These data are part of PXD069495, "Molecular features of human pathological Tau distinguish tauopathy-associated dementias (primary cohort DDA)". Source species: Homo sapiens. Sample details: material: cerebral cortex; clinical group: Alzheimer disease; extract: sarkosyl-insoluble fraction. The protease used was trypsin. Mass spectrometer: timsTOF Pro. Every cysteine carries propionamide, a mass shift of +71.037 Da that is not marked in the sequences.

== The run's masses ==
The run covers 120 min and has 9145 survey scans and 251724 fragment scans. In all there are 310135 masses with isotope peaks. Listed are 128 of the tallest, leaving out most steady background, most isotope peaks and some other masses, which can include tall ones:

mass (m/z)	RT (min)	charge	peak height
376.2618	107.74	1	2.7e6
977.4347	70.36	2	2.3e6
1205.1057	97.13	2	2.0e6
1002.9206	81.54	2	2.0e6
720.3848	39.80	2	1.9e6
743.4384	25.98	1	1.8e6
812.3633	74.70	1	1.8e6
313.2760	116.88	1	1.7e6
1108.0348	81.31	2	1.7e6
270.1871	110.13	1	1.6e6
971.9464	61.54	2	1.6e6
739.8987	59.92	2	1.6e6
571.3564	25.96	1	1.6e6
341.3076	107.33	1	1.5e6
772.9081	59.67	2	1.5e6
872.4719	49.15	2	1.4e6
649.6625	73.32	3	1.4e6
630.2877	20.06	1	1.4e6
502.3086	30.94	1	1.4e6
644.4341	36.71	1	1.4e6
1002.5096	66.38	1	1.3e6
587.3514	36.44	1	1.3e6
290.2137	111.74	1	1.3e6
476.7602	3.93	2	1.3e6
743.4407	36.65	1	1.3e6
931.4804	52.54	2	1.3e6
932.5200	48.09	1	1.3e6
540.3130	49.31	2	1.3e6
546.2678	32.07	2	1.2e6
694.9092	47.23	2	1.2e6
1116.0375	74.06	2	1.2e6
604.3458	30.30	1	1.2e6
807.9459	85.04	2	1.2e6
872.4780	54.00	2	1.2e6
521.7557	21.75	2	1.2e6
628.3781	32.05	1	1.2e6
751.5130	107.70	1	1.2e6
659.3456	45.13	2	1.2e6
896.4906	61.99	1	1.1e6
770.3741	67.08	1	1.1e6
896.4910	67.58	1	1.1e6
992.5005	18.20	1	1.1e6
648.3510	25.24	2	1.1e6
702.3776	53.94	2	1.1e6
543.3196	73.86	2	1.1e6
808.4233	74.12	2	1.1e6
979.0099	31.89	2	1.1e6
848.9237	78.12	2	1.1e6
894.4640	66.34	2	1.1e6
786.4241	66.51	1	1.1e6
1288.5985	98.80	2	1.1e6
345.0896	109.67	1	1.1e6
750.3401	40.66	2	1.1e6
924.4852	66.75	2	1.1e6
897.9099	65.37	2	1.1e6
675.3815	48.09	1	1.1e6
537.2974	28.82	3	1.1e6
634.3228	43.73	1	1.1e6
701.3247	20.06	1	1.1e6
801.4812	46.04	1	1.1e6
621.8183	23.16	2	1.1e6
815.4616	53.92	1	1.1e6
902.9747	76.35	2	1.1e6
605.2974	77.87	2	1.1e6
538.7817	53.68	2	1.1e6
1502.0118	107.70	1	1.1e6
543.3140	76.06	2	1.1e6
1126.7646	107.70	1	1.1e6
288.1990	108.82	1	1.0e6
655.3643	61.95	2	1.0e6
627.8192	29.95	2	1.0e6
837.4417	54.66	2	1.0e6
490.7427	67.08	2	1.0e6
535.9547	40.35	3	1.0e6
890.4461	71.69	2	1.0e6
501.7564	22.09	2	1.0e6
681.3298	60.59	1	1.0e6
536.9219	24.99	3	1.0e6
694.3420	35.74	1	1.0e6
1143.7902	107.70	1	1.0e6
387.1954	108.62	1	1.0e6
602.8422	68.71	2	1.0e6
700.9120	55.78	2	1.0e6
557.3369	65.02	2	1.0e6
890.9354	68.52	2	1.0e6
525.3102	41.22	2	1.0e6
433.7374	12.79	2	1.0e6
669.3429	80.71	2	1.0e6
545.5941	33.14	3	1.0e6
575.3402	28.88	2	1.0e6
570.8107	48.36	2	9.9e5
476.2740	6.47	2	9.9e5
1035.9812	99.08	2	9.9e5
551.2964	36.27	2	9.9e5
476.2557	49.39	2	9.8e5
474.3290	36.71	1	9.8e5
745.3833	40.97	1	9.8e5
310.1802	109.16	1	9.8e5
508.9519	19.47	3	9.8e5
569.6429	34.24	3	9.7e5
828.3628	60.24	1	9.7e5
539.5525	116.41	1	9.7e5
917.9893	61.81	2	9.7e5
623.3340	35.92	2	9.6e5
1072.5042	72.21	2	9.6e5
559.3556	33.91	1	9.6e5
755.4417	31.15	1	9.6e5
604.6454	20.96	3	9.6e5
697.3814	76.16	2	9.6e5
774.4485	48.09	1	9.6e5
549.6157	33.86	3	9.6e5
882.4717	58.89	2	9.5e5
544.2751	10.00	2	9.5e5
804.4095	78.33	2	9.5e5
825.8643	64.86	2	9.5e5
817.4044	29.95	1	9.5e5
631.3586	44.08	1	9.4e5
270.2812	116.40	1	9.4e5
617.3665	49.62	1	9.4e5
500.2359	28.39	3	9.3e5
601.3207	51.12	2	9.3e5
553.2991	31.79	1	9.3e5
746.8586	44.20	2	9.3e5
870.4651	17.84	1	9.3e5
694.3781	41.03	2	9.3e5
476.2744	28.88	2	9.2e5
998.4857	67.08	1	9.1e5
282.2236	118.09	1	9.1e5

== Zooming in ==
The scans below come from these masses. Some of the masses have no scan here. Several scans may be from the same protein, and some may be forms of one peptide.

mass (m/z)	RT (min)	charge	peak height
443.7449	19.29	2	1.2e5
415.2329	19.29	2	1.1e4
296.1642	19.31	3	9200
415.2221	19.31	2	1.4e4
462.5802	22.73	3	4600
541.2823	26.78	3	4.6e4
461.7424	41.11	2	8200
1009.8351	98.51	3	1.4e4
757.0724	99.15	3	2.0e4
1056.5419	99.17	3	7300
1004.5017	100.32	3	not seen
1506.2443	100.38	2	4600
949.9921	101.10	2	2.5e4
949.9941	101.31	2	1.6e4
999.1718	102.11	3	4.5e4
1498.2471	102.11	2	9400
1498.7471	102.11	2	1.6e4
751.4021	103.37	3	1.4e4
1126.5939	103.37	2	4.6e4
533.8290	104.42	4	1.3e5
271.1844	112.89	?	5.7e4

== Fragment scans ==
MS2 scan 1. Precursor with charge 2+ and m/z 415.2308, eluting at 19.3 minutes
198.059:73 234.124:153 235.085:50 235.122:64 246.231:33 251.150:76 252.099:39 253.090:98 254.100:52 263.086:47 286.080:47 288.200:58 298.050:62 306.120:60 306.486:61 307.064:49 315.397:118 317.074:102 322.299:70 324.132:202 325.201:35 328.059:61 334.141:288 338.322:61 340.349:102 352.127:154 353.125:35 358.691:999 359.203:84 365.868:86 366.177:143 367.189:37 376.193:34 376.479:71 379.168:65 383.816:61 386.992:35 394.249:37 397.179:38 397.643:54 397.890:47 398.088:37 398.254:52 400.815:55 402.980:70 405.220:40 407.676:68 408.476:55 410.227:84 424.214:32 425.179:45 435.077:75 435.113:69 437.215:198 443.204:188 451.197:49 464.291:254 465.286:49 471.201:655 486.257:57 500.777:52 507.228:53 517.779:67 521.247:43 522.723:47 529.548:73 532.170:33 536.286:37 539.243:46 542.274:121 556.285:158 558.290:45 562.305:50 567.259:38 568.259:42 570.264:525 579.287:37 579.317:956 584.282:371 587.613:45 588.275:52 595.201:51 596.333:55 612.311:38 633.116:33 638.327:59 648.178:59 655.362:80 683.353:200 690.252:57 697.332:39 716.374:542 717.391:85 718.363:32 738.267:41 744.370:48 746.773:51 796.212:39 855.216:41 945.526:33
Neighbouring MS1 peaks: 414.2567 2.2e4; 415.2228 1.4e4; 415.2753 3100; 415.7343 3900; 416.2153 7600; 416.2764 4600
Putative peptide: IHDAFVK
Certainty: confident
Could also be: none
Protein: Succinate-semialdehyde dehydrogenase, mitochondrial (ALDH5A1, P51649)
Ion assignments: b2 = 251.150, internal-HDA = 324.132, internal-DAF = 334.141, y6 2+ = 358.691, b3 = 366.177, b4 = 437.215, y4 = 464.291, internal-HDAF = 471.201, a5 = 556.285, y5 = 579.317, b5 = 584.282, a6 = 655.362, b6 = 683.353, y6 = 716.374

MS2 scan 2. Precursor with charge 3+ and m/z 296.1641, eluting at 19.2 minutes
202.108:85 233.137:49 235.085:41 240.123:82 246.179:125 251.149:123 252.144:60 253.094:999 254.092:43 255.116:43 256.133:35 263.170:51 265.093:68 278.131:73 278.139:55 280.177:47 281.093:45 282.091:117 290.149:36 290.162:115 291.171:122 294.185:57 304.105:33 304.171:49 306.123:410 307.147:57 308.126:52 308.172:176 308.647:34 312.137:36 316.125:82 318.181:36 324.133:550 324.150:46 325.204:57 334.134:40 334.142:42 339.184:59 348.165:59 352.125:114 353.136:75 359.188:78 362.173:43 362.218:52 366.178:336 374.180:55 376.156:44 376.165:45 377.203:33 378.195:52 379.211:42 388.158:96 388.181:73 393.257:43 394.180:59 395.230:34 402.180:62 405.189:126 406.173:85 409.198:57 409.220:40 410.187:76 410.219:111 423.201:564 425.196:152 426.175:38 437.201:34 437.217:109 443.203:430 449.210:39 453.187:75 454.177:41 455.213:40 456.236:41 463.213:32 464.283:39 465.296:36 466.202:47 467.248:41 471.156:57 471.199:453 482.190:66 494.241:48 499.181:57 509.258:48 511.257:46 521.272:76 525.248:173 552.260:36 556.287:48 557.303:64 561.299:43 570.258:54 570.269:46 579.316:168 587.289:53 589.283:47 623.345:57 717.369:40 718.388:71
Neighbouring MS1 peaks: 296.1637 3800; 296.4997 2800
Against scan 1, the neutral mass is about 57.02 Da heavier. The two peak together, so the shorter may have broken off the longer in the ion source. The peaks in common include scan 1's y4 and y5. Shifted by that mass: scan 1's b2 to 308.172 (b3 here), b3 to 423.201 (b4 here), b4 to 494.241 (b5 here).
Putative peptide: GIHDAFVK
Certainty: fairly confident
Could also be: none
Protein: Succinate-semialdehyde dehydrogenase, mitochondrial (ALDH5A1, P51649)
Ion assignments: y2 = 246.179, a3 = 280.177, y5 2+ = 290.162, b3 = 308.172, y3 = 393.257, b4-H2O = 405.189, b4 = 423.201, y4 = 464.283, b5 = 494.241, y5-H2O = 561.299, y5 = 579.316

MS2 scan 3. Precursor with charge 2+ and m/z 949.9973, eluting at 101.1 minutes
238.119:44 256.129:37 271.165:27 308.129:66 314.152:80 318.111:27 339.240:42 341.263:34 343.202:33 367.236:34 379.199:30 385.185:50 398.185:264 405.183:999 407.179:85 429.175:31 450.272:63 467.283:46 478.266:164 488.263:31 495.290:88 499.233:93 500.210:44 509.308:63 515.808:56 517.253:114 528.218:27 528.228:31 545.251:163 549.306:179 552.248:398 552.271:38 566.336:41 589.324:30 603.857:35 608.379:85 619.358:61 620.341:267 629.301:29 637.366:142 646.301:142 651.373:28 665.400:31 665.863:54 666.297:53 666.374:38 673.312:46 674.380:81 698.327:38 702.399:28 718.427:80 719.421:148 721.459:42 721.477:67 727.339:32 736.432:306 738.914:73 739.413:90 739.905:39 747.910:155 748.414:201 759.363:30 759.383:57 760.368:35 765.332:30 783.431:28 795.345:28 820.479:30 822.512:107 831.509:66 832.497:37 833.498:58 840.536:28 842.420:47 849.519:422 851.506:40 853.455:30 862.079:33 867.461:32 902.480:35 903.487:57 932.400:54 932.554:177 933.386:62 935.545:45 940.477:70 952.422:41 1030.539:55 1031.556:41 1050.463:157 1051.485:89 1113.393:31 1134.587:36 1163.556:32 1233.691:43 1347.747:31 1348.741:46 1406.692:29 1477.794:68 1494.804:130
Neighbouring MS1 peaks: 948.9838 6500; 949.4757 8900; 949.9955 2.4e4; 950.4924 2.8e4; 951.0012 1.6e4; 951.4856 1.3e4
Putative peptide: QPIGVAAVITPWNFPSAM
Certainty: confident
Could also be: none
Protein: Succinate-semialdehyde dehydrogenase, mitochondrial (ALDH5A1, P51649)
Ion assignments: internal-PSA-H2O = 238.119, internal-PSA = 256.129, y3 = 308.129, internal-PIGV = 367.236, b4-NH3 = 379.199, internal-TPW = 385.185, internal-PWN = 398.185, y4 = 405.183, b5-NH3 = 478.266, b5 = 495.290, internal-TPWN = 499.233, internal-PIGVAA = 509.308, internal-PWNF = 545.251, b6-NH3 = 549.306, y5 = 552.248, b6 = 566.336, b7-H2O = 619.358, b7-NH3 = 620.341, b7 = 637.366, y6 = 666.297, b8-H2O = 718.427, b8-NH3 = 719.421, b8 = 736.432, b9-H2O = 831.509, b9-NH3 = 832.497, b9 = 849.519, y8-NH3 = 932.400, b10-H2O = 932.554, y9 = 1050.463, y10 = 1163.556, b12 = 1233.691, b13 = 1347.747, b13 isotope = 1348.741, b14-NH3 = 1477.794, b14 = 1494.804

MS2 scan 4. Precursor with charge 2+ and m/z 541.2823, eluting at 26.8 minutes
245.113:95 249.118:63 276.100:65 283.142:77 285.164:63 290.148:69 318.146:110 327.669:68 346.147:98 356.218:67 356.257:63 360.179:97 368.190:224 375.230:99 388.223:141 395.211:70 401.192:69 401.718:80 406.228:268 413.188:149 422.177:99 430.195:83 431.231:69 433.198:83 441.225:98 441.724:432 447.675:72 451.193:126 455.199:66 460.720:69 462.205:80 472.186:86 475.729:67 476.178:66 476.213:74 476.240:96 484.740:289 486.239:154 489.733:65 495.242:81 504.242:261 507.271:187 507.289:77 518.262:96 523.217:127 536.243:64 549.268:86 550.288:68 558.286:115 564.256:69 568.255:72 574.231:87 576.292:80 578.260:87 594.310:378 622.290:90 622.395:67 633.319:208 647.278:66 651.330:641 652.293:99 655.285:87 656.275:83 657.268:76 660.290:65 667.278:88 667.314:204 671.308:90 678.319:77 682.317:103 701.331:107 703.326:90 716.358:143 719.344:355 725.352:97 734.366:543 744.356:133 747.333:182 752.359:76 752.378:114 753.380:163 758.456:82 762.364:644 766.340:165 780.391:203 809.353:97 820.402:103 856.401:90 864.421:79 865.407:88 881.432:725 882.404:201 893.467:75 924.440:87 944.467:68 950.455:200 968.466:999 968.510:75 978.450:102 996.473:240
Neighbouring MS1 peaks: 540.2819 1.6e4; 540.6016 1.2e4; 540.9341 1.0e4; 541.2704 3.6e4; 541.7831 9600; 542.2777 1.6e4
Putative peptide: ISFT[Dehydrated]GSTTTGK
Certainty: fairly confident
Could also be: none
Protein: Succinate-semialdehyde dehydrogenase, mitochondrial (ALDH5A1, P51649)
Ion assignments: internal-SFT[Dehydrated] = 318.146, y4-H2O = 388.223, y4 = 406.228, b4 = 431.231, y9 2+ = 441.225, y10-H2O 2+ = 475.729, y10 2+ = 484.740, y5 = 507.271, y6-H2O = 576.292, y6 = 594.310, y7-H2O = 633.319, y7 = 651.330, y8-H2O = 716.358, y8 = 734.366, y9-NH3 = 864.421, y9 = 881.432, y10-H2O = 950.455, y10 = 968.466

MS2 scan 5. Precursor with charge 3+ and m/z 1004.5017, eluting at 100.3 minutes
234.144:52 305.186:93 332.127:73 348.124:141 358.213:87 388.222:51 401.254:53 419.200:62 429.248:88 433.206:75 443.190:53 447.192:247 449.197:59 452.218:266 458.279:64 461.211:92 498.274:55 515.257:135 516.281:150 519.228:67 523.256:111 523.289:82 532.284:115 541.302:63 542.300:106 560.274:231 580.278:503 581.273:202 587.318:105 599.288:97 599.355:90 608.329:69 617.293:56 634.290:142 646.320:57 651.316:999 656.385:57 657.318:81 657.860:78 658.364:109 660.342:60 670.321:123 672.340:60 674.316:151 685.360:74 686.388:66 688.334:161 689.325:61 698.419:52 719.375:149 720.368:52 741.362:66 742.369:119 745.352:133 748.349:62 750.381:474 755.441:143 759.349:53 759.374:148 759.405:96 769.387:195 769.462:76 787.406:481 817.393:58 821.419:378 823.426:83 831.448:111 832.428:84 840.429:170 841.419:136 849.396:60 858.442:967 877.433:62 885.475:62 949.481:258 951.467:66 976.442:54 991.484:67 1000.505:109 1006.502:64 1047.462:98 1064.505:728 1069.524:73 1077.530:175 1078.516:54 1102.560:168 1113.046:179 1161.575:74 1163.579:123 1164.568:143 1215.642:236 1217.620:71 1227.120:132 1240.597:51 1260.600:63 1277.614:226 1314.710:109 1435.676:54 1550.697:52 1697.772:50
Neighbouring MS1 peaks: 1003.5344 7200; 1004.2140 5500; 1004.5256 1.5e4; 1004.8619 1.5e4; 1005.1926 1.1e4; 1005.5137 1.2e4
Putative peptide: VSMELGGLAPFIVFDSANVDQAVAGAM[Oxidation]ASK
Certainty: confident
Could also be: none
Protein: Succinate-semialdehyde dehydrogenase, mitochondrial (ALDH5A1, P51649)
Ion assignments: y2 = 234.144, y3 = 305.186, internal-SME = 348.124, internal-PFI = 358.213, y4-CH4SO = 388.222, internal-LAPF = 429.248, b4 = 447.192, y4 = 452.218, y6-CH4SO = 516.281, y5 = 523.256, a5 = 532.284, b5 = 560.274, y6 = 580.278, y7-CH4SO = 587.318, b6-H2O = 599.288, b6 = 617.293, y7-NH3 = 634.290, a7 = 646.320, y7 = 651.316, b7 = 674.316, y8-CH4SO = 686.388, internal-PFIVFD = 719.375, y8 = 750.381, a8 = 759.405, b8-H2O = 769.387, b8 = 787.406, y17-CH4SO 2+ = 817.393, y9 = 821.419, b9-H2O = 840.429, y17 2+ = 849.396, b9 = 858.442, y10-CH4SO = 885.475, y10 = 949.481, y11-CH4SO = 1000.505, y11-NH3 = 1047.462, y11 = 1064.505, y21 2+ = 1077.530, b11 = 1102.560, y22 2+ = 1113.046, y12 = 1163.579, b12 = 1215.642, y25-H2O 2+ = 1217.620, y13-NH3 = 1260.600, y13 = 1277.614, b13 = 1314.710, y15 = 1435.676, y16 = 1550.697, y17 = 1697.772

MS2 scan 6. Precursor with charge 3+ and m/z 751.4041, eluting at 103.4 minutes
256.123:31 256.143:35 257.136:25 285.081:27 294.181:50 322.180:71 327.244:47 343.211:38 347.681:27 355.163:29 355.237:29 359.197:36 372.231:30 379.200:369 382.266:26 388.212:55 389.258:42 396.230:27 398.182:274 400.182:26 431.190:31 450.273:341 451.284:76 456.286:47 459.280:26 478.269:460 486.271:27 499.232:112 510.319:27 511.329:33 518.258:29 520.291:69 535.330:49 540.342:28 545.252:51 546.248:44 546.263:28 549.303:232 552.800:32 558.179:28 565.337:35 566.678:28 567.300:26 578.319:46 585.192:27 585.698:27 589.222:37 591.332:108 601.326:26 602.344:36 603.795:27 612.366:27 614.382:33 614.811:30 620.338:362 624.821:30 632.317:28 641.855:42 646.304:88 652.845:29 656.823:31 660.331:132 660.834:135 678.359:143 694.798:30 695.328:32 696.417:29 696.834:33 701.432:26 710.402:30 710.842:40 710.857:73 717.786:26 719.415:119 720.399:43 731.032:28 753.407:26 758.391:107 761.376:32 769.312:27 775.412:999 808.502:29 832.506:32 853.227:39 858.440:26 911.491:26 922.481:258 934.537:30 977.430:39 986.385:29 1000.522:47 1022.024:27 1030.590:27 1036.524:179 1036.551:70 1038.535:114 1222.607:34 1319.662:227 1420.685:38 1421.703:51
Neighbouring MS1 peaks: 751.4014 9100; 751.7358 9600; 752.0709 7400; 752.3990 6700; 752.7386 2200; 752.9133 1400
Putative peptide: [Gln->pyro-Glu]-QPIGVAAVITPWNFPSAMITR
Certainty: confident
Could also be: none
Protein: Succinate-semialdehyde dehydrogenase, mitochondrial (ALDH5A1, P51649)
Ion assignments: a3 = 294.181, b3 = 322.180, internal-AAVI = 355.237, y3-NH3 = 372.231, b4 = 379.200, y7 2+ = 388.212, y3 = 389.258, internal-PWN = 398.182, a5 = 450.273, b5 = 478.269, internal-TPWN = 499.232, y4 = 520.291, internal-PWNF = 545.252, b6 = 549.303, y5 = 591.332, b7 = 620.338, y11 2+ = 660.331, y11 2+ isotope = 660.834, y6 = 678.359, y12 2+ = 710.857, b8 = 719.415, y7-NH3 = 758.391, y7 = 775.412, b9 = 832.506, y8 = 922.481, b11 = 1030.590, y9 = 1036.524, y10 = 1222.607, y11 = 1319.662, y12 = 1420.685

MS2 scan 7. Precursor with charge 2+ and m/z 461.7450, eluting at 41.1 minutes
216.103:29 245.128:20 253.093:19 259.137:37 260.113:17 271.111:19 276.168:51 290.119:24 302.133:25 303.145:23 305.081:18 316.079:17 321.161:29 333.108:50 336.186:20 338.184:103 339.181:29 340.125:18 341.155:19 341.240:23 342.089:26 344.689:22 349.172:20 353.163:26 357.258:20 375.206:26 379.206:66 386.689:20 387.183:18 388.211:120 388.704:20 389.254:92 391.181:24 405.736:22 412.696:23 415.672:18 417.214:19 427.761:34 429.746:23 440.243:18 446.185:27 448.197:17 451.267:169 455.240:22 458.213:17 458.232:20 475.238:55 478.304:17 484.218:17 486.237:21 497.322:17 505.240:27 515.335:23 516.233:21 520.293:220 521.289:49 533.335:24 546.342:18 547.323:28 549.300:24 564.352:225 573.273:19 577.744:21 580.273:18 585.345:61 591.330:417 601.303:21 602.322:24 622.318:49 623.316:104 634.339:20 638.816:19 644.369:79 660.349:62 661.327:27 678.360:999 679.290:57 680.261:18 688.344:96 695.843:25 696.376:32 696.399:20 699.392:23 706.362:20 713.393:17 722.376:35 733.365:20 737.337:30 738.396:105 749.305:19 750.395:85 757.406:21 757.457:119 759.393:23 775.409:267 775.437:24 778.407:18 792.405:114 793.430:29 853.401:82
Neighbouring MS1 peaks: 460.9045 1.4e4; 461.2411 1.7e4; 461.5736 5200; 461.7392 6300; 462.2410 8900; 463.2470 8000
Relative to scan 6, the neutral mass is about 1329.72 Da lighter. Recurring here: scan 6's y3, y4, y5, y6, y7 and y7 2+.
Putative peptide: FPSAMITR
Certainty: confident
Could also be: none
Protein: Succinate-semialdehyde dehydrogenase, mitochondrial (ALDH5A1, P51649)
Ion assignments: b2 = 245.128, y2-NH3 = 259.137, y2 = 276.168, internal-SAM = 290.119, y7-H2O 2+ = 379.206, y7 2+ = 388.211, y3 = 389.254, internal-AMIT = 417.214, b5-H2O = 516.233, y4 = 520.293, y5 = 591.330, internal-PSAMIT = 601.303, y6-H2O = 660.349, y6-NH3 = 661.327, y6 = 678.360, y7-H2O = 757.406, y7 = 775.409

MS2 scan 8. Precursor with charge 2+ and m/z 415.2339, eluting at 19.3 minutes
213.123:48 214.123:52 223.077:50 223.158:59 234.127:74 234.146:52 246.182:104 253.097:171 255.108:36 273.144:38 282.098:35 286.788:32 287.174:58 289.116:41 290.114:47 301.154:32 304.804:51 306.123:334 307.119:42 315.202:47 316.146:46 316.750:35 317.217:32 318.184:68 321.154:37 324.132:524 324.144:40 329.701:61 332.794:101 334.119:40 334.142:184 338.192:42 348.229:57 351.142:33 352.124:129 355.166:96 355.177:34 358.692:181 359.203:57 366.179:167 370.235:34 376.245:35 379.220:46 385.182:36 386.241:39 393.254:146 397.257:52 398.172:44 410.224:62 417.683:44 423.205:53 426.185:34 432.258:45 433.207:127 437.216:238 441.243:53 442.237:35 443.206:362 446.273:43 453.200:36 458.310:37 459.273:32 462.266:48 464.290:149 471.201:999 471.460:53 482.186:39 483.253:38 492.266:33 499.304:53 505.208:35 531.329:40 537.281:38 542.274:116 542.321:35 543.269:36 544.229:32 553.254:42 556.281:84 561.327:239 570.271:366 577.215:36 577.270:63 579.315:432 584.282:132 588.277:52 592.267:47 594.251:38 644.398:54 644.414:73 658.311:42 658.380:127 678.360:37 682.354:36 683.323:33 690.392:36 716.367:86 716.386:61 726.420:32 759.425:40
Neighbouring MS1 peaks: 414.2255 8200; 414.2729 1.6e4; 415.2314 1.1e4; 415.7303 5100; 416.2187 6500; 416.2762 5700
Same precursor as scan 1 and at about the same time. Recurring here: that scan's b3, b4, b5, y4, y5, y6 and y6 2+.
Putative peptide: IHDAFVK
Certainty: fairly confident
Could also be: none
Protein: Succinate-semialdehyde dehydrogenase, mitochondrial (ALDH5A1, P51649)
Ion assignments: a2 = 223.158, y2 = 246.182, y6 2+ = 358.692, b3 = 366.179, y3 = 393.254, b4 = 437.216, y4 = 464.290, y5 = 579.315, b5 = 584.282, y6 = 716.367

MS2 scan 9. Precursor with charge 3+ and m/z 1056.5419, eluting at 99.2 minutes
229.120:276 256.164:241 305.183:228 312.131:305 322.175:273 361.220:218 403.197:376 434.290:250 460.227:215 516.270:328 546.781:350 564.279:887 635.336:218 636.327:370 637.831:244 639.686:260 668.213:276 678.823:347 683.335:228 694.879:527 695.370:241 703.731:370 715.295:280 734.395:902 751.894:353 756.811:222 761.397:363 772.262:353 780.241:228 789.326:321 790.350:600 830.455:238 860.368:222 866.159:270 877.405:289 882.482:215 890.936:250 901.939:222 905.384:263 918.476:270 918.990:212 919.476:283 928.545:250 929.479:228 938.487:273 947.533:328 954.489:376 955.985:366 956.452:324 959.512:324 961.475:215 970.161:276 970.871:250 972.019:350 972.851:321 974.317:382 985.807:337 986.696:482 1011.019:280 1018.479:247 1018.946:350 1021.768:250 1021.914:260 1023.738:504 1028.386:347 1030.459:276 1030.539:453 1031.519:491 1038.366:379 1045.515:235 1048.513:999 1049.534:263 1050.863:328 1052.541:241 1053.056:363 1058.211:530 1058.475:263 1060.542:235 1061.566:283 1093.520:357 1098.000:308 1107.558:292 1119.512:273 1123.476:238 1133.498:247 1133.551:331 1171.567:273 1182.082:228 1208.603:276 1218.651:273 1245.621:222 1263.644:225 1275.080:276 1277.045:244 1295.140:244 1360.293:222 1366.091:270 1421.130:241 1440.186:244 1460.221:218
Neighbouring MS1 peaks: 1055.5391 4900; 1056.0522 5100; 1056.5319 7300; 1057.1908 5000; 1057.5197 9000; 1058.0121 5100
Putative peptide: RVSM[Oxidation]ELGGLAPFIVFDSANVDQAVAGAMASK
Certainty: fairly confident
Could also be: none
Protein: Succinate-semialdehyde dehydrogenase, mitochondrial (ALDH5A1, P51649)
Ion assignments: y3 = 305.183, y6 = 564.279, b12 2+ = 637.831, y8 = 734.395, y18 2+ = 890.936, b17 2+ = 918.476, b9 = 959.512, b19 2+ = 1011.019, b10 = 1030.539, y11 = 1048.513, precursor-NH3 3+ = 1050.863, b20 2+ = 1060.542, b22 2+ = 1182.082, b23-H2O 2+ = 1208.603

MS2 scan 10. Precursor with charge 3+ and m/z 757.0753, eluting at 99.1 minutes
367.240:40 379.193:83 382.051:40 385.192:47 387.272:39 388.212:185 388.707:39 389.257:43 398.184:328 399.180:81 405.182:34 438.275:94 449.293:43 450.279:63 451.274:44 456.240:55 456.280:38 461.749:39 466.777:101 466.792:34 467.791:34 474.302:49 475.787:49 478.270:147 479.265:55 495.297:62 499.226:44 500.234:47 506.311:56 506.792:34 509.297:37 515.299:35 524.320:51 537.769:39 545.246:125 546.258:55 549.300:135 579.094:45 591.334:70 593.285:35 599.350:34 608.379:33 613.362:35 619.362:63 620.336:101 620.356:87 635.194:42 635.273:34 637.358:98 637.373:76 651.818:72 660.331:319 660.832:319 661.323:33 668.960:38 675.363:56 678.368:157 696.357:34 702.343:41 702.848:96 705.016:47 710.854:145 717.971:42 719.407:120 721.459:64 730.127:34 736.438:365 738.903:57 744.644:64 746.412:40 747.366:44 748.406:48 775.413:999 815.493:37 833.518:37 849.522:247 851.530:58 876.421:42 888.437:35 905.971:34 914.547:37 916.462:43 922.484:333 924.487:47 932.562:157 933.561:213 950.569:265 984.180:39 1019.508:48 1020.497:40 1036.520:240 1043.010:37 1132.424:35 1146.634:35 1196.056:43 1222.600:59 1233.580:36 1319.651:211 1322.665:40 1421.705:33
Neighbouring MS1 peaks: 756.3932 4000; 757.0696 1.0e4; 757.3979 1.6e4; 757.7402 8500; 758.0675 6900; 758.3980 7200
Against scan 6, this peptide measures about 17.01 Da heavier. Shared peaks include that scan's y7, y7 2+, y8, y9, y10, y11, y11 2+ and y12 2+. Shifted by that mass: scan 6's b8 to 736.438, b9 to 849.522.
Putative peptide: QPIGVAAVITPWNFPSAMITR
Certainty: confident
Could also be: none
Protein: Succinate-semialdehyde dehydrogenase, mitochondrial (ALDH5A1, P51649)
Ion assignments: b4-NH3 = 379.193, y7 2+ = 388.212, y3 = 389.257, internal-PWN = 398.184, internal-PIGVA = 438.275, y8 2+ = 461.749, b5-NH3 = 478.270, b5 = 495.297, b6-NH3 = 549.300, y5 = 591.334, b7-H2O = 619.362, b7-NH3 = 620.336, b7 = 637.373, y11-NH3 2+ = 651.818, y11 2+ = 660.331, y11 2+ isotope = 660.832, y6-NH3 = 661.323, y6 = 678.368, y12-NH3 2+ = 702.343, y12 2+ = 710.854, b8-NH3 = 719.407, b8 = 736.438, y7 = 775.413, b9 = 849.522, y8 = 922.484, b10-H2O = 932.562, b10 = 950.569, y9-NH3 = 1019.508, y9 = 1036.520, y10 = 1222.600, y11 = 1319.651

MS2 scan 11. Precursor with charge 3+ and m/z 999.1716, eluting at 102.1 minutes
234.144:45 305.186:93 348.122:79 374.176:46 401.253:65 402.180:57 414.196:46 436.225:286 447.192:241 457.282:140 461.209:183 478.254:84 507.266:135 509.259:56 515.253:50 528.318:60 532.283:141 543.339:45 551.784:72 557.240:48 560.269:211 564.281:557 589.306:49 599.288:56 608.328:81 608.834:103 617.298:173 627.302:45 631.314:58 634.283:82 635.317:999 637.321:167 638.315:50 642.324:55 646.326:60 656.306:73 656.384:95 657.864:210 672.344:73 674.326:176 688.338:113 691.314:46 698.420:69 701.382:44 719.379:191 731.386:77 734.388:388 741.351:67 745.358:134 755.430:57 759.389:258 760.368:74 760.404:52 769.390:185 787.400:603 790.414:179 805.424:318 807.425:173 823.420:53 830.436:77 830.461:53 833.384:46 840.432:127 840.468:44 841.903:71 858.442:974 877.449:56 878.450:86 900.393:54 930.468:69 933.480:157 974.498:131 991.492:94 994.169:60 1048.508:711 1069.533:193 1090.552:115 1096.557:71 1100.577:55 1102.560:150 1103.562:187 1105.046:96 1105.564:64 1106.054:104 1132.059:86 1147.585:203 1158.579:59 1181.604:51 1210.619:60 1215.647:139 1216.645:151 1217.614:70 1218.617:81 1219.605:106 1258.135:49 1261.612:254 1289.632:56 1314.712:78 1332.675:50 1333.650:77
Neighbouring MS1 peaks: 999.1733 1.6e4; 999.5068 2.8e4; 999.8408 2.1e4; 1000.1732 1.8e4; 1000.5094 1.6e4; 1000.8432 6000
Compared with scan 5, this peptide measures about 15.99 Da lighter. The peaks in common include that scan's b7, b8, b9, b11, b12, b13, y2 and y3. Moved by the same mass: scan 5's y4 to 436.225, y5 to 507.266, y6 to 564.281, y7 to 635.317, y8 to 734.388.
Putative peptide: VSMELGGLAPFIVFDSANVDQAVAGAMASK
Certainty: confident
Could also be: none
Protein: Succinate-semialdehyde dehydrogenase, mitochondrial (ALDH5A1, P51649)
Ion assignments: y2 = 234.144, y3 = 305.186, internal-SME = 348.122, internal-MEL = 374.176, internal-VDQA = 414.196, y4 = 436.225, b4 = 447.192, internal-PFIV = 457.282, internal-SMEL = 461.209, y5 = 507.266, a5 = 532.283, b5 = 560.269, y6 = 564.281, a6 = 589.306, b6-H2O = 599.288, b6 = 617.298, y13 2+ = 631.314, y7 = 635.317, a7 = 646.326, b7-H2O = 656.306, b7 = 674.326, internal-PFIVFD = 719.379, y8 = 734.388, b8-H2O = 769.390, b8 = 787.400, y9 = 805.424, b9-H2O = 840.432, b9 = 858.442, y10 = 933.480, y11 = 1048.508, y21 2+ = 1069.533, y22-NH3 2+ = 1096.557, b11 = 1102.560, b11 isotope = 1103.562, y22 2+ = 1105.046, y12 = 1147.585, y24-NH3 2+ = 1181.604, b12 = 1215.647, b12 isotope = 1216.645, y25 2+ = 1218.617, y13 = 1261.612, b13 = 1314.712, y14 = 1332.675

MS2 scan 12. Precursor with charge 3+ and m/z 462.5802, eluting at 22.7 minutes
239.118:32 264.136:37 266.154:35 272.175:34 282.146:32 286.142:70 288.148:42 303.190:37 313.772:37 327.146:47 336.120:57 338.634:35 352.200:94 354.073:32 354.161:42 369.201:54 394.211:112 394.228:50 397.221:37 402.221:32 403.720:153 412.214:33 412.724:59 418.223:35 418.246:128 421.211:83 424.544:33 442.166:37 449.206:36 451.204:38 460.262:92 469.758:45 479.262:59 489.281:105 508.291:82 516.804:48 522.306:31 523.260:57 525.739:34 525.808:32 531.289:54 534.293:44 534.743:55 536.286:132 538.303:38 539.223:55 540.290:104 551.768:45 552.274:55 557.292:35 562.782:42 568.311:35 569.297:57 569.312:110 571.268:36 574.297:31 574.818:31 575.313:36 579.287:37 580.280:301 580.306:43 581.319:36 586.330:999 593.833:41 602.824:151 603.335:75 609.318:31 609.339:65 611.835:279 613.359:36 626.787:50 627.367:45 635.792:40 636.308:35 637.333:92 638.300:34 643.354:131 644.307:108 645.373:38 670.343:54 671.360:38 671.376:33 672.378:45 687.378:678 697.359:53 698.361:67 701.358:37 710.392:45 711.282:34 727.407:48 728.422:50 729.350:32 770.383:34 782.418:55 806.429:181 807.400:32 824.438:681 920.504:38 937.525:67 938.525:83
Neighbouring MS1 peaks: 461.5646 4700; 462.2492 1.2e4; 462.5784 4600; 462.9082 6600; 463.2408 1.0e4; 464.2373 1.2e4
Putative peptide: YGDIIHTPAKDR
Certainty: confident
Could also be: none
Protein: Succinate-semialdehyde dehydrogenase, mitochondrial (ALDH5A1, P51649)
Ion assignments: internal-GDI = 286.142, b3 = 336.120, internal-IHT = 352.200, y7-H2O 2+ = 403.720, y7 2+ = 412.724, y3 = 418.246, a4 = 421.211, b4 = 449.206, y8-H2O 2+ = 460.262, internal-DIIH = 479.262, y4 = 489.281, y9-H2O 2+ = 516.804, y9 2+ = 525.808, y5-NH3 = 569.297, y5 = 586.330, y11-H2O 2+ = 602.824, y11 2+ = 611.835, y6-NH3 = 670.343, y6 = 687.378, y7-H2O = 806.429, y7 = 824.438, y8-NH3 = 920.504, y8 = 937.525

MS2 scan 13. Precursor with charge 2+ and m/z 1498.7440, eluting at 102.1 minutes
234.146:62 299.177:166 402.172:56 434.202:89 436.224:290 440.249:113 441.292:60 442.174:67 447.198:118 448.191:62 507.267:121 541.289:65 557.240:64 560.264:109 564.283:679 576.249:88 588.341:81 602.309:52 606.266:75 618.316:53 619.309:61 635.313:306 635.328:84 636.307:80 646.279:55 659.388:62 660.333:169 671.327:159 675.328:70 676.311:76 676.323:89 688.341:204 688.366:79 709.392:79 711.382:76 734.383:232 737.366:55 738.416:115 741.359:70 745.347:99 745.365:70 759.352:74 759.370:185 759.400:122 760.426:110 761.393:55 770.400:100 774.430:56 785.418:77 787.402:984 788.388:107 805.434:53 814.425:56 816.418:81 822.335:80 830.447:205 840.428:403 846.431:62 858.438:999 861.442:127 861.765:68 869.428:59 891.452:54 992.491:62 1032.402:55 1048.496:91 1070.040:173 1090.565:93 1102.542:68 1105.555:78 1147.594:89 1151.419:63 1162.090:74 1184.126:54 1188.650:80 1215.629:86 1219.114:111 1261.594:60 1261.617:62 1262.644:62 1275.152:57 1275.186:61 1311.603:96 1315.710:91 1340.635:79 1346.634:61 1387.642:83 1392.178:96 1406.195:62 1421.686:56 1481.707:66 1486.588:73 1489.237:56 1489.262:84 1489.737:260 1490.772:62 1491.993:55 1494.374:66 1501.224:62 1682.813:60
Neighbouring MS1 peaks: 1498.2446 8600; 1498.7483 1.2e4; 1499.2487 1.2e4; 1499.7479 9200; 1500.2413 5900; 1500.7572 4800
Putative peptide: VSMELGGLAPFIVFDSAN[Deamidated]VDQAVAGAMASK
Certainty: doubtful
Could also be: none
Protein: Succinate-semialdehyde dehydrogenase, mitochondrial (ALDH5A1, P51649), if the peptide is right
Ion assignments: y2 = 234.146, y4 = 436.224, b4 = 447.198, y5 = 507.267, b5 = 560.264, y6 = 564.283, y7 = 635.313, y8 = 734.383, y16-H2O 2+ = 759.352, b8 = 787.402, y9-NH3 = 788.388, y9 = 805.434, a9 = 830.447, b9-H2O = 840.428, b9 = 858.438, y11 = 1048.496, y21 2+ = 1070.040, b11 = 1102.542, y22 2+ = 1105.555, y12 = 1147.594, y23 2+ = 1162.090, b12 = 1215.629, y25 2+ = 1219.114, precursor-H2O 2+ = 1489.737

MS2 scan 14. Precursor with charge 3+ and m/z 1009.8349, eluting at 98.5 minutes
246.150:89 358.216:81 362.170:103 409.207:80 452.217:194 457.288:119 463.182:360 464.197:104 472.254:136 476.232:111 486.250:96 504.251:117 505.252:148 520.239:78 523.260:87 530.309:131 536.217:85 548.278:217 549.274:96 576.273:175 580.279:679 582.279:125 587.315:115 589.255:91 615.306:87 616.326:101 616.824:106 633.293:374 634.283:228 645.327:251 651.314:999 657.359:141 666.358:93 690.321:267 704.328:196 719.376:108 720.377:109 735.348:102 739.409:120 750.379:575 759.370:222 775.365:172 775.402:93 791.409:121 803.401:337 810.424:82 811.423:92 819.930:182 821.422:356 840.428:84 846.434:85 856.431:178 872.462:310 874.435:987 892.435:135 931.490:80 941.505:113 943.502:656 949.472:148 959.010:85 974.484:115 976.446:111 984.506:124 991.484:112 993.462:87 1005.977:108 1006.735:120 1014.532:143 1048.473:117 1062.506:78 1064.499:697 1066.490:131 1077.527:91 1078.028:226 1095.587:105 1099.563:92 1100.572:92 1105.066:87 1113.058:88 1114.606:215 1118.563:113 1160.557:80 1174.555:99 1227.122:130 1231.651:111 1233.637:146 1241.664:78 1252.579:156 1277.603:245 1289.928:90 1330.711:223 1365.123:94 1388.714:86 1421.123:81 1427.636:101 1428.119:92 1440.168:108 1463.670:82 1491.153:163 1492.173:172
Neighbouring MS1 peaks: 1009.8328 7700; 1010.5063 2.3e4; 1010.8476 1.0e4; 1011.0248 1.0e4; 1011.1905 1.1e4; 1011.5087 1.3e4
Compared with scan 5, this peptide measures about 16.00 Da heavier. The peaks in common include scan 5's y7, y8, y9, y10, y11, y13, y21 2+ and y22 2+. Moved by the same mass: that scan's b4 to 463.182, b5 to 576.273, b6 to 633.293, b7 to 690.321, b8 to 803.401.
Putative peptide: VSM[Oxidation]ELGGLAPFIVFDSANVDQAVAGAM[Oxidation]ASK
Certainty: confident
Could also be: none
Protein: Succinate-semialdehyde dehydrogenase, mitochondrial (ALDH5A1, P51649)
Ion assignments: internal-PFI = 358.216, internal-VFD = 362.170, y4 = 452.217, b4 = 463.182, y5-H2O = 505.252, y5 = 523.260, a5 = 548.278, b5 = 576.273, y6 = 580.279, y12 2+ = 582.279, y7-CH4SO = 587.315, b6 = 633.293, y7-NH3 = 634.283, y7 = 651.314, b7 = 690.321, internal-PFIVFD = 719.376, y8 = 750.379, a8 = 775.402, b8 = 803.401, y9 = 821.422, b9-H2O = 856.431, b9 = 874.435, y10 = 949.472, y11 = 1064.499, y21 2+ = 1077.527, y21 2+ isotope = 1078.028, y22 2+ = 1113.058, b11 = 1118.563, b12 = 1231.651, y13 = 1277.603, b13 = 1330.711

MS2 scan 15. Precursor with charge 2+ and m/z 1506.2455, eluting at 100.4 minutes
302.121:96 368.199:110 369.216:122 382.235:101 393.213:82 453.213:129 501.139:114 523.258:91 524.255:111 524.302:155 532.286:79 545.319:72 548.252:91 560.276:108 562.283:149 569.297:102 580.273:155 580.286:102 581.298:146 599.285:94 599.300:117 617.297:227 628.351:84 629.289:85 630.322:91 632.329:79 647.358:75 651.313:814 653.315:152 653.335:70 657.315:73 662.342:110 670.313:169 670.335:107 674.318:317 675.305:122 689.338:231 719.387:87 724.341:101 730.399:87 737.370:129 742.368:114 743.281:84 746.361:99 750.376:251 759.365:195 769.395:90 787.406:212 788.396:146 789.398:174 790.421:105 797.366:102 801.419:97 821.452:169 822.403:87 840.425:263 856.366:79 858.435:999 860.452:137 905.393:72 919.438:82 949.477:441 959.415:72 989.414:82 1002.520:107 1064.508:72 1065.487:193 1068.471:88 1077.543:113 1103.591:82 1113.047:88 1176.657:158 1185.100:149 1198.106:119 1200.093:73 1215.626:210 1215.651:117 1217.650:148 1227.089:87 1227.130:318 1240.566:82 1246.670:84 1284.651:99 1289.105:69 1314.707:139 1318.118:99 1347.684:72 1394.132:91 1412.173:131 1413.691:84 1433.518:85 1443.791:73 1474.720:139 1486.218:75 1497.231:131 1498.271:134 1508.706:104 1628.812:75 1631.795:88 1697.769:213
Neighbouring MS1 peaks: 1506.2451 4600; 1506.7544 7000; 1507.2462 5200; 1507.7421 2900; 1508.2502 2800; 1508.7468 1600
Same neutral mass as scan 5, at another charge and at about the same time. Shared peaks include scan 5's y6, y7, y8, y10, y11, y17, y21 2+ and y22 2+.
Putative peptide: VSMELGGLAPFIVFDSANVDQAVAGAM[Oxidation]ASK
Certainty: fairly confident
Could also be: none
Protein: Succinate-semialdehyde dehydrogenase, mitochondrial (ALDH5A1, P51649)
Ion assignments: y5 = 523.258, b5 = 560.276, y6 = 580.273, b6-H2O = 599.285, b6 = 617.297, y7 = 651.313, b7 = 674.318, y8 = 750.376, b8-H2O = 769.395, b8 = 787.406, b9-H2O = 840.425, b9 = 858.435, y10 = 949.477, y11 = 1064.508, y21 2+ = 1077.543, y22 2+ = 1113.047, y24 2+ = 1198.106, b12 = 1215.651, y14-CH4SO = 1284.651, b13 = 1314.707, y27 2+ = 1347.684, b14-H2O = 1443.791, precursor-H2O 2+ = 1497.231, y17 = 1697.769

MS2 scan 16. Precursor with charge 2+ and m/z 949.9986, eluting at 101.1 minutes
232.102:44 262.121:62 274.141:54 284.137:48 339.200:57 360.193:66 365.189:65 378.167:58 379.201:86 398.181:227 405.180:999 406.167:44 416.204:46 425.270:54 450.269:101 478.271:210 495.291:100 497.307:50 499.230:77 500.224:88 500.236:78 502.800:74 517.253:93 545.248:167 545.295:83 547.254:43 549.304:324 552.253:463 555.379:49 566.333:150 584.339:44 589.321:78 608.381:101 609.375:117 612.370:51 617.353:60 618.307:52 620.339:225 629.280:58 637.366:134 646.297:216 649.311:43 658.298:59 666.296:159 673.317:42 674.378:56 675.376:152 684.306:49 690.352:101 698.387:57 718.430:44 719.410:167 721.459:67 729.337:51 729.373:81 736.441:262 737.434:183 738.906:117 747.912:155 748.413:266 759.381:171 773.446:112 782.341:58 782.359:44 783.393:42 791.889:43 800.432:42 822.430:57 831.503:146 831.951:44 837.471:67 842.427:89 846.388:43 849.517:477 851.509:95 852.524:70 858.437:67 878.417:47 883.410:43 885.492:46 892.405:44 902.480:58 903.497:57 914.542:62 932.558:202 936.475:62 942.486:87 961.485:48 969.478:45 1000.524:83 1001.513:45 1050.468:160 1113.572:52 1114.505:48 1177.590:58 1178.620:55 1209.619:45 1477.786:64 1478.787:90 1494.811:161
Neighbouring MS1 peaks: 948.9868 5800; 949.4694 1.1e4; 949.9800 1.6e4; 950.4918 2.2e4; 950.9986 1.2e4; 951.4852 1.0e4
The same precursor as scan 3 and at about the same time. Recurring here: that scan's b7, b8, b9, b14, y4, y5, y6 and y9.
Putative peptide: QPIGVAAVITPWNFPSAM
Certainty: confident
Could also be: none
Protein: Succinate-semialdehyde dehydrogenase, mitochondrial (ALDH5A1, P51649)
Ion assignments: internal-PW = 284.137, b3 = 339.200, b4-NH3 = 379.201, internal-PWN = 398.181, y4 = 405.180, b5-NH3 = 478.271, b5 = 495.291, internal-TPWN = 499.230, internal-PWNF = 545.248, b6-NH3 = 549.304, y5 = 552.253, b6 = 566.333, a7 = 609.375, b7-NH3 = 620.339, b7 = 637.366, y6 = 666.296, b8-H2O = 718.430, b8-NH3 = 719.410, internal-PWNFPS = 729.337, b8 = 736.441, b9-H2O = 831.503, b9 = 849.517, b10-H2O = 932.558, y9 = 1050.468, b14-NH3 = 1477.786, b14-NH3 isotope = 1478.787, b14 = 1494.811

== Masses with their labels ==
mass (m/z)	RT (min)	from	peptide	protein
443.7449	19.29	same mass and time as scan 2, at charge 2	GIHDAFVK	ALDH5A1
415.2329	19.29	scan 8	IHDAFVK	ALDH5A1
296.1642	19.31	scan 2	GIHDAFVK	ALDH5A1
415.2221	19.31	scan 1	IHDAFVK	ALDH5A1
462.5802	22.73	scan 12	YGDIIHTPAKDR	ALDH5A1
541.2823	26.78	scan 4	ISFT[Dehydrated]GSTTTGK	ALDH5A1
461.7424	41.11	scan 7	FPSAMITR	ALDH5A1
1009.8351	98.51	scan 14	VSM[Oxidation]ELGGLAPFIVFDSANVDQAVAGAM[Oxidation]ASK	ALDH5A1
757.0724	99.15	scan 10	QPIGVAAVITPWNFPSAMITR	ALDH5A1
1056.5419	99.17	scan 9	RVSM[Oxidation]ELGGLAPFIVFDSANVDQAVAGAMASK	ALDH5A1
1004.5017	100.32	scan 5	VSMELGGLAPFIVFDSANVDQAVAGAM[Oxidation]ASK	ALDH5A1
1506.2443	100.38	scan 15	VSMELGGLAPFIVFDSANVDQAVAGAM[Oxidation]ASK	ALDH5A1
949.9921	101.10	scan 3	QPIGVAAVITPWNFPSAM	ALDH5A1
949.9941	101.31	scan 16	QPIGVAAVITPWNFPSAM	ALDH5A1
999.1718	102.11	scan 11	VSMELGGLAPFIVFDSANVDQAVAGAMASK	ALDH5A1
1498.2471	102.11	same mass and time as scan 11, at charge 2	VSMELGGLAPFIVFDSANVDQAVAGAMASK	ALDH5A1
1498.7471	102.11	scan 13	VSMELGGLAPFIVFDSAN[Deamidated]VDQAVAGAMASK (only a guess)	ALDH5A1, if the peptide is right
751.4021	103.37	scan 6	[Gln->pyro-Glu]-QPIGVAAVITPWNFPSAMITR	ALDH5A1
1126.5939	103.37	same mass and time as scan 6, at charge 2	[Gln->pyro-Glu]-QPIGVAAVITPWNFPSAMITR	ALDH5A1
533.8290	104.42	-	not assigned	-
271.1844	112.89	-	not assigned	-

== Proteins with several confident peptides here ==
- Scans 1, 2, 3, 4, 5, 6, 7, 8, 9, 10, 11, 12, 14, 15 and 16: 9 peptides of Succinate-semialdehyde dehydrogenase, mitochondrial (ALDH5A1, P51649). These scans cover residues 175-186, 193-213, 280-290, 302-332 and 351-358 of its 535 residues. Scan 13 may belong here too.